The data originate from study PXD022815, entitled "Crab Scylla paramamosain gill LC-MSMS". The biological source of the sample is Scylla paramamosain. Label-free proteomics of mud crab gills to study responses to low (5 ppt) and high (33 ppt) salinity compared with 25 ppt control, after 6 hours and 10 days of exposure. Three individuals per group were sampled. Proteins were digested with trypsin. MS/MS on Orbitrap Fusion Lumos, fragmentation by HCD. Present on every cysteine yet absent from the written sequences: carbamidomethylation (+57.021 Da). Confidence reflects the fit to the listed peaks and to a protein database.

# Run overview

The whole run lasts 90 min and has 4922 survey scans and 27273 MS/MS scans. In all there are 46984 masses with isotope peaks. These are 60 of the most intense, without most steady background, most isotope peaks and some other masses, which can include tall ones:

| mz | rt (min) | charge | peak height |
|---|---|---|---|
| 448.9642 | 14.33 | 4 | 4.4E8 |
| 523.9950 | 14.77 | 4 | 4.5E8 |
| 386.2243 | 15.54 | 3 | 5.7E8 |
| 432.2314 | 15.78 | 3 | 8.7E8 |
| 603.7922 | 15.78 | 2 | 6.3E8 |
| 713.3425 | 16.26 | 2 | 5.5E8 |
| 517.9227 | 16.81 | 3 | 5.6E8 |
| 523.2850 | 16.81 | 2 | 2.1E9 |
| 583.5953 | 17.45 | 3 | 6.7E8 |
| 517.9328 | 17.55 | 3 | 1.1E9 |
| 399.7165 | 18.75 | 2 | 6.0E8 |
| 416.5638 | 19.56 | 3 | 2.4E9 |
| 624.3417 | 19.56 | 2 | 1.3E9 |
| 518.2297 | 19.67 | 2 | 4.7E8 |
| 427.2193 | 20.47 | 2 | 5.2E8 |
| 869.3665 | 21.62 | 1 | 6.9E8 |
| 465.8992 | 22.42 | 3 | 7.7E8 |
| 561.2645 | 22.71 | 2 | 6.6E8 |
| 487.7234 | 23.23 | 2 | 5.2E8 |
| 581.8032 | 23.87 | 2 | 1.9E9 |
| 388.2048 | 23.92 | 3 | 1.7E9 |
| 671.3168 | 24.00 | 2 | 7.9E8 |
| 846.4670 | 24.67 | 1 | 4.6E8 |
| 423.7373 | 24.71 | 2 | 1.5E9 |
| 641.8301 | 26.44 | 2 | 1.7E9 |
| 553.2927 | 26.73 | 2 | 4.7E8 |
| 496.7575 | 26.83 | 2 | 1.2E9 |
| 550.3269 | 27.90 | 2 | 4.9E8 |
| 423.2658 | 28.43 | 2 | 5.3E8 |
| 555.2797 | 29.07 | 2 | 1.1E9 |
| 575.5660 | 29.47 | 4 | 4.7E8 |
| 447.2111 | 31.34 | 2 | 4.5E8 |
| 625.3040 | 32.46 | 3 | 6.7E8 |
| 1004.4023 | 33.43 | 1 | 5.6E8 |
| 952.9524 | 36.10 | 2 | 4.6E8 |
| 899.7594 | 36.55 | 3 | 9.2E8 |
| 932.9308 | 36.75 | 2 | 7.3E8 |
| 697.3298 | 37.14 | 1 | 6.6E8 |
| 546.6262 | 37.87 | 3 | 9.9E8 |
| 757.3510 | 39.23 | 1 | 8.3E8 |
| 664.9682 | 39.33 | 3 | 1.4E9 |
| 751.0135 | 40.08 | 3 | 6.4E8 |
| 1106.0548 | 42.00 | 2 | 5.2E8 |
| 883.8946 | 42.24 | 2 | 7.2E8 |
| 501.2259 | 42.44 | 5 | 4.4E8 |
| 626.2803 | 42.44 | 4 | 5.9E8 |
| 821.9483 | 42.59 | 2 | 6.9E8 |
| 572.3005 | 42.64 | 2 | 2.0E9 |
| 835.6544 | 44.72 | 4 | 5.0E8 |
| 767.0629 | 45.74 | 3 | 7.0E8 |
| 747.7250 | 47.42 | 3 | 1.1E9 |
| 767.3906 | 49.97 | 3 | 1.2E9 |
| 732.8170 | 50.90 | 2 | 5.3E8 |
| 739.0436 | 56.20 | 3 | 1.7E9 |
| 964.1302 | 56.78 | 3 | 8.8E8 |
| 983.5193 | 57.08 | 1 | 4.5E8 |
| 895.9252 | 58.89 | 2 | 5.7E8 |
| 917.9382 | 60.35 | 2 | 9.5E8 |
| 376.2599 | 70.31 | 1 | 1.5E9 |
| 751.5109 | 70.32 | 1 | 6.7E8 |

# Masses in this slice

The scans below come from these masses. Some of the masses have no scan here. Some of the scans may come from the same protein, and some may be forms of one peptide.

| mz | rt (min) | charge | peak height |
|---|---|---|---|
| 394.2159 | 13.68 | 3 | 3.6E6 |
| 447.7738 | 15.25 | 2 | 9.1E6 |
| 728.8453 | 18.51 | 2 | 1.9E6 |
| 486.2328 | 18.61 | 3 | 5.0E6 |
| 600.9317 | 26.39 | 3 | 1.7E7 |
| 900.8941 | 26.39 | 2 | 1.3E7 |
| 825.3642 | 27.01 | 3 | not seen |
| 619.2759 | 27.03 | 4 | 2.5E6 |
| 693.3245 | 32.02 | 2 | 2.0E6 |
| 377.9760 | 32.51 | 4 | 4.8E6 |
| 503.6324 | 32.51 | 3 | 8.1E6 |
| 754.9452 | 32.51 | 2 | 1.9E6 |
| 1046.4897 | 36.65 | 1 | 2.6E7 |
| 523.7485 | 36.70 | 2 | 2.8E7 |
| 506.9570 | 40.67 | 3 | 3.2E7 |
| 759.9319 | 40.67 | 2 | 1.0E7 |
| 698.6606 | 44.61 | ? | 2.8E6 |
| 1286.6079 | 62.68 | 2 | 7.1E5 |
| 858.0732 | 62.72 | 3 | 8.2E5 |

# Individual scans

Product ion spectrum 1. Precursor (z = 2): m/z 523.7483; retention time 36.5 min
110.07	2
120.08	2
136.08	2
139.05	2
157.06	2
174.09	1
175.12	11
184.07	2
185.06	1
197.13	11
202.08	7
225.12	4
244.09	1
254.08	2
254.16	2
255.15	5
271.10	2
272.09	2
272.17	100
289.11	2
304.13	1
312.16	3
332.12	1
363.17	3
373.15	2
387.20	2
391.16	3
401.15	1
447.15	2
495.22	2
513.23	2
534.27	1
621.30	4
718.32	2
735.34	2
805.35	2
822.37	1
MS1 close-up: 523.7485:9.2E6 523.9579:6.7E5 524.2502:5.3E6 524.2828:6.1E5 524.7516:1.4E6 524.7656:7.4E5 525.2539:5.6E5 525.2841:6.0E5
Likeliest peptide: (pyro)-QLSNSFDPR [0.99]
Source protein: Tyrosinase copper-binding domain-containing protein (O3P69_004988, A0AAW0UDF1)
Ions assigned: y1 = 175.12, y2 = 272.17, y3 = 387.20, y4 = 534.27, y5 = 621.30, y6 = 735.34, y7 = 822.37, b2 = 225.12, b3 = 312.16, b5 = 513.23, y2-H2O = 254.16, y2-NH3 = 255.15, y6-NH3 = 718.32, y7-NH3 = 805.35, b5-H2O = 495.22, a2 = 197.13, SN-CO internal = 174.09, SN-H2O internal = 184.07, SN internal = 202.08, SNS-H2O internal = 271.10, SNS internal = 289.11, imm F = 120.08

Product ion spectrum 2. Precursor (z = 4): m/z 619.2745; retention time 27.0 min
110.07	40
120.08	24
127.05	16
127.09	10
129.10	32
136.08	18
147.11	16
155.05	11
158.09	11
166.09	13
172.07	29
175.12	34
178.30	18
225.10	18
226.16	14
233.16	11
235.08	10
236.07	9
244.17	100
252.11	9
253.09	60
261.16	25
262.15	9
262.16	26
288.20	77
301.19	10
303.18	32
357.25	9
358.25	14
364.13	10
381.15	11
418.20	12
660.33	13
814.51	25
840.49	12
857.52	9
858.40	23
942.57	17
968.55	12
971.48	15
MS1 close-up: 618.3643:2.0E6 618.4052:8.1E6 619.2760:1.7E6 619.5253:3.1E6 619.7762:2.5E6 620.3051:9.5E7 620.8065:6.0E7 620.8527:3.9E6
Likeliest peptide: GNAGSCKDGGNAVNHLM(ox)DELDAGR [0.60]
Source protein: Tyrosinase copper-binding domain-containing protein (O3P69_004988, A0AAW0UDF1), if the peptide is right
Ions assigned: y1 = 175.12, y3 = 303.18, y4 = 418.20, y6 = 660.33, b2 = 172.07, y1-NH3 = 158.09, y8-CH4SO = 858.40, y9-CH4SO = 971.48, b2-NH3 = 155.05, b3-H2O = 225.10, imm H = 110.07

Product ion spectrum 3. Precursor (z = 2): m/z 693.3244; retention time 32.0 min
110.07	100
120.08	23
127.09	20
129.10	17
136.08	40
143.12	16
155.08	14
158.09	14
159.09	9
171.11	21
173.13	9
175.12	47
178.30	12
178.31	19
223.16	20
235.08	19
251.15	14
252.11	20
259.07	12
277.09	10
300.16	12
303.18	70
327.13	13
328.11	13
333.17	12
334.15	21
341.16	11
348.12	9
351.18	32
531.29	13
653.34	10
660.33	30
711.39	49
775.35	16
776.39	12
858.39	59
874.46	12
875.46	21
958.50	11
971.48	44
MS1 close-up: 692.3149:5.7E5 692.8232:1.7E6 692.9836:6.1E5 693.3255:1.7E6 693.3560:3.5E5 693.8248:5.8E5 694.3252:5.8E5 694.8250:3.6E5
Likeliest peptide: VNHLM(ox)DELDAGR [0.99]
Source protein: Tyrosinase copper-binding domain-containing protein (O3P69_004988, A0AAW0UDF1)
Ions assigned: y1 = 175.12, y3 = 303.18, y5 = 531.29, y6 = 660.33, y7 = 775.35, b3 = 351.18, y1-NH3 = 158.09, y8-CH4SO = 858.39, y9-CH4SO = 971.48, b3-H2O = 333.17, b3-NH3 = 334.15, LDA internal = 300.16, imm H = 110.07

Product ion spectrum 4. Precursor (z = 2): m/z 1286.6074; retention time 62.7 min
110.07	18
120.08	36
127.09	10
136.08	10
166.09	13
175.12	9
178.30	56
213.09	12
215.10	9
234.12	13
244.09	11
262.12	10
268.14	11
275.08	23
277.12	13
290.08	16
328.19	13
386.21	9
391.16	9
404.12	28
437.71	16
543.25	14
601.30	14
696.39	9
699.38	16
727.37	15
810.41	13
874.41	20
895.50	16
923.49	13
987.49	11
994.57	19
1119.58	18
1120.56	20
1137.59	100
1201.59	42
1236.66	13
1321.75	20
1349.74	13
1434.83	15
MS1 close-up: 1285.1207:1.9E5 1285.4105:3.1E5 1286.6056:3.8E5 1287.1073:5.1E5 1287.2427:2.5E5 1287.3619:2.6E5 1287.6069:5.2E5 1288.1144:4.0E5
Likeliest peptide: QREEALM(ox)LVDVLLNCENFESF [0.90]
Source protein: a variant or close relative of Tyrosinase copper-binding domain-containing protein (O3P69_004988, A0AAW0UDF1)
Ions assigned: y1 = 166.09, b4 = 543.25, b6 = 727.37, b7 = 874.41, b8 = 987.49, b10 = 1201.59, b10^2 = 601.30, b2-NH3 = 268.14, b7-CH4SO = 810.41, b8-CH4SO = 923.49, b10-CH4SO = 1137.59, b11-CH4SO = 1236.66, b12-CH4SO = 1349.74, a3 = 386.21, a6 = 699.38, LVD internal = 328.19, ENF internal = 391.16, NCE internal = 404.12, imm F = 120.08

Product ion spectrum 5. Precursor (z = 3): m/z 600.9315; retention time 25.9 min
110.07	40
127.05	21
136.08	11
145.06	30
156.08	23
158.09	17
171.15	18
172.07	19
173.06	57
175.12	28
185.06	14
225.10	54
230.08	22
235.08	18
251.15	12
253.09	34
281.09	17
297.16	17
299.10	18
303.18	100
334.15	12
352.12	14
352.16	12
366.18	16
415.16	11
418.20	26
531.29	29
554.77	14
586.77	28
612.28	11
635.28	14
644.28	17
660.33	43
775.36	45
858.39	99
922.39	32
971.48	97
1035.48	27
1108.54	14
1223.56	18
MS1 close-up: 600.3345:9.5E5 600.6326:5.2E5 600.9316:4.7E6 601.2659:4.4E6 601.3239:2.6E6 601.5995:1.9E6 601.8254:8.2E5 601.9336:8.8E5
Compared with scan 3, this peptide measures about 415.14 Da heavier. The peaks in common include scan 3's y1, y3, y5, y6 and y7.
Likeliest peptide: DGGNAVN(deam)HLM(ox)DELDAGR [0.98]
Source protein: Tyrosinase copper-binding domain-containing protein (O3P69_004988, A0AAW0UDF1)
Ions assigned: y1 = 175.12, y3 = 303.18, y4 = 418.20, y5 = 531.29, y6 = 660.33, y7 = 775.36, y8 = 922.39, y9 = 1035.48, y10^2 = 586.77, y11^2 = 644.28, b2 = 173.06, b3 = 230.08, b5 = 415.16, y1-NH3 = 158.09, y8-CH4SO = 858.39, y9-CH4SO = 971.48, y10-CH4SO = 1108.54, y10-CH4SO^2 = 554.77, y11-CH4SO = 1223.56, y11-CH4SO^2 = 612.28, y11-H2O^2 = 635.28, a2 = 145.06, GN internal = 172.07, N(deam)H-CO internal = 225.10, HL internal = 251.15, N(deam)H internal = 253.09, VN(deam)H internal = 352.16, N(deam)HL internal = 366.18, imm H = 110.07

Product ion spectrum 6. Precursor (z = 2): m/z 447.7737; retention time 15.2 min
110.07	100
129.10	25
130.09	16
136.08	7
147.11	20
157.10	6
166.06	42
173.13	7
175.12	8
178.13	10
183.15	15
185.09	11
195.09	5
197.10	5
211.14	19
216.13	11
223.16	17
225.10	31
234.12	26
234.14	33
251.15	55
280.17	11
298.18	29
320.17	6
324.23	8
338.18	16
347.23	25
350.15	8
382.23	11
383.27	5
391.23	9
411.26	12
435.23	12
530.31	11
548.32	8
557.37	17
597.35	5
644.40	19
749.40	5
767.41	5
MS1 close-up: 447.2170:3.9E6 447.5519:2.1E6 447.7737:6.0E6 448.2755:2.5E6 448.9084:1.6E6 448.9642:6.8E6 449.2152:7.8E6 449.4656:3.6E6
Likeliest peptide: IHSPILSK [0.99]
Source protein: Tyrosinase copper-binding domain-containing protein (O3P69_004988, A0AAW0UDF1)
Ions assigned: y1 = 147.11, y2 = 234.14, y3 = 347.23, y5 = 557.37, y6 = 644.40, y7^2 = 391.23, b2 = 251.15, b3 = 338.18, b4 = 435.23, b5 = 548.32, y1-H2O = 129.10, y1-NH3 = 130.09, y2-H2O = 216.13, y7-H2O^2 = 382.23, b3-H2O = 320.17, b5-H2O = 530.31, a2 = 223.16, SP-CO internal = 157.10, PI-CO internal = 183.15, SP internal = 185.09, HS-CO internal = 197.10, PI internal = 211.14, HS internal = 225.10, SPI-H2O internal = 280.17, SPI internal = 298.18, PIL internal = 324.23, SPIL internal = 411.26, imm H = 110.07

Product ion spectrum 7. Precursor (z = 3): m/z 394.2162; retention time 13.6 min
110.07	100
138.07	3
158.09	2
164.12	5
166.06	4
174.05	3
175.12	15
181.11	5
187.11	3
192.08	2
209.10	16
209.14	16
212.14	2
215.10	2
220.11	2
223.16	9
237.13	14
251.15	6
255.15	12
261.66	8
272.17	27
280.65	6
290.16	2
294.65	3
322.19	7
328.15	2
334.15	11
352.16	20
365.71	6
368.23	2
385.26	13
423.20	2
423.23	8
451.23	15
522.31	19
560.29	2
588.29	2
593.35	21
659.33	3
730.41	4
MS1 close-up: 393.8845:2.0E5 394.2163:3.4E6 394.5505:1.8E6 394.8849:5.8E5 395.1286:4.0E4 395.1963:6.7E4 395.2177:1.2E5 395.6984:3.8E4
Likeliest peptide: HVDVHAHIPR [0.99]
Source protein: a variant or close relative of Tyrosinase copper-binding domain-containing protein (O3P69_004988, A0AAW0UDF1)
Ions assigned: y1 = 175.12, y2 = 272.17, y3 = 385.26, y4 = 522.31, y4^2 = 261.66, y5 = 593.35, y6 = 730.41, y6^2 = 365.71, b2 = 237.13, b3 = 352.16, b4 = 451.23, b5 = 588.29, b5^2 = 294.65, b6 = 659.33, y1-NH3 = 158.09, y2-NH3 = 255.15, y3-NH3 = 368.23, b3-H2O = 334.15, a2 = 209.14, a4 = 423.23, a5 = 560.29, HA-CO internal = 181.11, VD-CO internal = 187.11, HA internal = 209.10, VD internal = 215.10, HI-CO internal = 223.16, HI internal = 251.15, AHI internal = 322.19, DVHA internal = 423.20, imm H = 110.07

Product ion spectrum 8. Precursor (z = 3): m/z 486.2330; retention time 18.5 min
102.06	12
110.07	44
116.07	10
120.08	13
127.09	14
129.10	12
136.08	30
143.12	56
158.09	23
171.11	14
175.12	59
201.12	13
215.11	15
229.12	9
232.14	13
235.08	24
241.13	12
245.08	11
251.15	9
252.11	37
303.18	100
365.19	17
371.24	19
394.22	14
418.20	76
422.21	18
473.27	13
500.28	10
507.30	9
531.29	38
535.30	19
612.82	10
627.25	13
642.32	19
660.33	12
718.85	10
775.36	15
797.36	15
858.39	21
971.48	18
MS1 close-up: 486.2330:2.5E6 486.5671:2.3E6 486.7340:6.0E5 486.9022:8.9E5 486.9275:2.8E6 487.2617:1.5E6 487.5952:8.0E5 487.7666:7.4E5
Against scan 3, this peptide measures about 71.04 Da heavier. The peaks in common include scan 3's y1, y3, y5, y6 and y7. Moved by the same mass: that scan's b3 to 422.21 (b4 here).
Likeliest peptide: AVNHLM(ox)DELDAGR [0.99]
Source protein: Tyrosinase copper-binding domain-containing protein (O3P69_004988, A0AAW0UDF1)
Ions assigned: y1 = 175.12, y2 = 232.14, y3 = 303.18, y4 = 418.20, y5 = 531.29, y6 = 660.33, y7 = 775.36, b2 = 171.11, b4 = 422.21, b5 = 535.30, b7 = 797.36, y1-NH3 = 158.09, y2-NH3 = 215.11, y6-H2O = 642.32, y8-CH4SO = 858.39, y9-CH4SO = 971.48, a2 = 143.12, a4 = 394.22, a5 = 507.30, LD-CO internal = 201.12, LD internal = 229.12, DE internal = 245.08, HL internal = 251.15, NH internal = 252.11, NHL internal = 365.19, imm E = 102.06, imm H = 110.07

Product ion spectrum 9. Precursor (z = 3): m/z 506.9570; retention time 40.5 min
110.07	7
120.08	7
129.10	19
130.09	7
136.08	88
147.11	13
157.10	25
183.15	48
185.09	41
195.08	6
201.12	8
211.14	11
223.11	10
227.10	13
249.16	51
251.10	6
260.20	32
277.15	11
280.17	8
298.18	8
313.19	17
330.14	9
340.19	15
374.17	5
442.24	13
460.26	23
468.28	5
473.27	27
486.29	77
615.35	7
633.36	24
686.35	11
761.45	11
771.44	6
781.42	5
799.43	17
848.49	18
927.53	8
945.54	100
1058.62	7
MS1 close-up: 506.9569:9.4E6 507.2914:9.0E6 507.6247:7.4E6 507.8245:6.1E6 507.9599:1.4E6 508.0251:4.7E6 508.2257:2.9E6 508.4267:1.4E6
Likeliest peptide: IYSPIPSKFPELK [0.99]
Source protein: a variant or close relative of Tyrosinase copper-binding domain-containing protein (O3P69_004988, A0AAW0UDF1)
Ions assigned: y1 = 147.11, y2 = 260.20, y4 = 486.29, y5 = 633.36, y6 = 761.45, y7 = 848.49, y8 = 945.54, y8^2 = 473.27, y9 = 1058.62, b2 = 277.15, y1-H2O = 129.10, y1-NH3 = 130.09, y4-H2O = 468.28, y5-H2O = 615.35, y8-H2O = 927.53, a2 = 249.16, SP-CO internal = 157.10, PI-CO internal = 183.15, SP internal = 185.09, PI internal = 211.14, YS-CO internal = 223.11, PE internal = 227.10, YS internal = 251.10, SPI-H2O internal = 280.17, SPI internal = 298.18, PSK internal = 313.19, PEL internal = 340.19, FPE internal = 374.17, PSKF internal = 460.26, PSKFPE internal = 686.35, imm F = 120.08, imm Y = 136.08

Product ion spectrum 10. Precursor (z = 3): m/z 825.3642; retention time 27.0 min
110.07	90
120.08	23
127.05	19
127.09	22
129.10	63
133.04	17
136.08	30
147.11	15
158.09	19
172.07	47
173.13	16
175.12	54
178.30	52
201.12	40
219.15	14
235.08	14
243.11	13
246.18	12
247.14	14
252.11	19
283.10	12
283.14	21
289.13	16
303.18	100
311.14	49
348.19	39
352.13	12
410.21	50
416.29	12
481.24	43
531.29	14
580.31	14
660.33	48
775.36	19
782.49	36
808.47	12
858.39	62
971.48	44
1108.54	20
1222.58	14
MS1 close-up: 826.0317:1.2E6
Against scan 8, the neutral mass is about 1017.39 Da heavier. Recurring here: scan 8's y1, y3, y5, y6 and y7.
Likeliest peptide: GNAGSCKDGGNAVNHLM(ox)DELDAGR [0.90]
Source protein: Tyrosinase copper-binding domain-containing protein (O3P69_004988, A0AAW0UDF1)
Ions assigned: y1 = 175.12, y3 = 303.18, y5 = 531.29, y6 = 660.33, y7 = 775.36, b2 = 172.07, b3 = 243.11, y1-NH3 = 158.09, y8-CH4SO = 858.39, y9-CH4SO = 971.48, y10-CH4SO = 1108.54, y11-CH4SO = 1222.58, b4-NH3 = 283.10, imm H = 110.07, imm C(cam) = 133.04

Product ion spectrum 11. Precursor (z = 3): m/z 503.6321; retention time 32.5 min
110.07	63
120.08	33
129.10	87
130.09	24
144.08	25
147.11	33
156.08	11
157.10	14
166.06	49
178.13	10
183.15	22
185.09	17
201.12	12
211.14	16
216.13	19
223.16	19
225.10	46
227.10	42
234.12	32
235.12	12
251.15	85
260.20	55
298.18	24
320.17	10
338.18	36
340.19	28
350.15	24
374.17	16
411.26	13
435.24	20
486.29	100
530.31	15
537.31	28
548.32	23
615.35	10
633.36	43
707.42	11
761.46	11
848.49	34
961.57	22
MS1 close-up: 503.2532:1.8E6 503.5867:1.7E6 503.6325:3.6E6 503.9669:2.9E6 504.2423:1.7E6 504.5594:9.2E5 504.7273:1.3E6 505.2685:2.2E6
Compared with scan 6, this peptide measures about 614.34 Da heavier. The peaks in common include scan 6's b2, b3, b4, b5 and y1. Moved by the same mass: that scan's y2 to 848.49 (y7 here), y3 to 961.57 (y8 here).
Likeliest peptide: IHSPILSKFPELK [0.99]
Source protein: Tyrosinase copper-binding domain-containing protein (O3P69_004988, A0AAW0UDF1)
Ions assigned: y1 = 147.11, y2 = 260.20, y4 = 486.29, y5 = 633.36, y6 = 761.46, y7 = 848.49, y8 = 961.57, b2 = 251.15, b3 = 338.18, b4 = 435.24, b5 = 548.32, y1-H2O = 129.10, y1-NH3 = 130.09, y5-H2O = 615.35, b3-H2O = 320.17, b5-H2O = 530.31, a2 = 223.16, SP-CO internal = 157.10, PI-CO internal = 183.15, SP internal = 185.09, LS internal = 201.12, PI internal = 211.14, SK internal = 216.13, HS internal = 225.10, PE internal = 227.10, SPI internal = 298.18, PEL internal = 340.19, FPE internal = 374.17, SPIL internal = 411.26, imm H = 110.07, imm F = 120.08

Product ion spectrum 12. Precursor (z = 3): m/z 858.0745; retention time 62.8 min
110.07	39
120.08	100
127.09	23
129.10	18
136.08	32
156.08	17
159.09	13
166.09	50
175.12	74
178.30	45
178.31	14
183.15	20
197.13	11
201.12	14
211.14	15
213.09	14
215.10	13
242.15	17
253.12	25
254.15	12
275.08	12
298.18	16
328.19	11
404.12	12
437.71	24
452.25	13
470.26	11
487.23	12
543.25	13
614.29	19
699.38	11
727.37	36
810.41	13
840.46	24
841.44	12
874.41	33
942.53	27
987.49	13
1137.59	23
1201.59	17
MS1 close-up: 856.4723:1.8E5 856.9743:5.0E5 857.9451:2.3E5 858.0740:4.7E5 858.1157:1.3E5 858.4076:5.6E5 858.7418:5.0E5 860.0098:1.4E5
The same neutral mass as scan 4, at another charge and at about the same time. Shared peaks include that scan's b4, b6, b7, b8, b10 and y1.
Likeliest peptide: QREEALM(ox)LVDVLLNCENFESF [0.90]
Source protein: a variant or close relative of Tyrosinase copper-binding domain-containing protein (O3P69_004988, A0AAW0UDF1)
Ions assigned: y1 = 166.09, y2 = 253.12, b4 = 543.25, b5 = 614.29, b6 = 727.37, b7 = 874.41, b7^2 = 437.71, b8 = 987.49, b10 = 1201.59, b7-CH4SO = 810.41, b10-CH4SO = 1137.59, a6 = 699.38, LVD internal = 328.19, NCE internal = 404.12, imm F = 120.08

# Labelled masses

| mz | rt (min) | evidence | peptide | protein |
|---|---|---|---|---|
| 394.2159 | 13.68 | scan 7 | HVDVHAHIPR | a variant or close relative of Tyrosinase copper-binding domain-containing protein (A0AAW0UDF1) |
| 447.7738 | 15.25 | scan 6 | IHSPILSK | Tyrosinase copper-binding domain-containing protein (A0AAW0UDF1) |
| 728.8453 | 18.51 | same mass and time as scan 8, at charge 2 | AVNHLM(ox)DELDAGR | Tyrosinase copper-binding domain-containing protein (A0AAW0UDF1) |
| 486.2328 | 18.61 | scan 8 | AVNHLM(ox)DELDAGR | Tyrosinase copper-binding domain-containing protein (A0AAW0UDF1) |
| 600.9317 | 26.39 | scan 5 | DGGNAVN(deam)HLM(ox)DELDAGR | Tyrosinase copper-binding domain-containing protein (A0AAW0UDF1) |
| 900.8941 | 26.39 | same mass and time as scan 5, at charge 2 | DGGNAVN(deam)HLM(ox)DELDAGR | Tyrosinase copper-binding domain-containing protein (A0AAW0UDF1) |
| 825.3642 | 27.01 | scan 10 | GNAGSCKDGGNAVNHLM(ox)DELDAGR | Tyrosinase copper-binding domain-containing protein (A0AAW0UDF1) |
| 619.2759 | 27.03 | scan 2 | GNAGSCKDGGNAVNHLM(ox)DELDAGR (uncertain) | Tyrosinase copper-binding domain-containing protein (A0AAW0UDF1), if the peptide is right |
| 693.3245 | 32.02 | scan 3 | VNHLM(ox)DELDAGR | Tyrosinase copper-binding domain-containing protein (A0AAW0UDF1) |
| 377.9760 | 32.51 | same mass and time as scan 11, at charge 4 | IHSPILSKFPELK | Tyrosinase copper-binding domain-containing protein (A0AAW0UDF1) |
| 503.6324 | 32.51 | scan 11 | IHSPILSKFPELK | Tyrosinase copper-binding domain-containing protein (A0AAW0UDF1) |
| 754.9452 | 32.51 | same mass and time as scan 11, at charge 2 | IHSPILSKFPELK | Tyrosinase copper-binding domain-containing protein (A0AAW0UDF1) |
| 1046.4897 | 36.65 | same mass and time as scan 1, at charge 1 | (pyro)-QLSNSFDPR | Tyrosinase copper-binding domain-containing protein (A0AAW0UDF1) |
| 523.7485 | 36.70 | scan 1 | (pyro)-QLSNSFDPR | Tyrosinase copper-binding domain-containing protein (A0AAW0UDF1) |
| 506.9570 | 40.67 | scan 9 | IYSPIPSKFPELK | a variant or close relative of Tyrosinase copper-binding domain-containing protein (A0AAW0UDF1) |
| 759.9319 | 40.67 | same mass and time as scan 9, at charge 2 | IYSPIPSKFPELK | a variant or close relative of Tyrosinase copper-binding domain-containing protein (A0AAW0UDF1) |
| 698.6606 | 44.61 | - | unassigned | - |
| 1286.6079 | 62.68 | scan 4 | QREEALM(ox)LVDVLLNCENFESF | a variant or close relative of Tyrosinase copper-binding domain-containing protein (A0AAW0UDF1) |
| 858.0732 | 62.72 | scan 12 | QREEALM(ox)LVDVLLNCENFESF | a variant or close relative of Tyrosinase copper-binding domain-containing protein (A0AAW0UDF1) |

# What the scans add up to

- Scans 1, 3, 4, 5, 6, 7, 8, 9, 10, 11 and 12: 10 peptides of Tyrosinase copper-binding domain-containing protein (O3P69_004988, A0AAW0UDF1) or of its close relatives. Scan 2 may belong here too.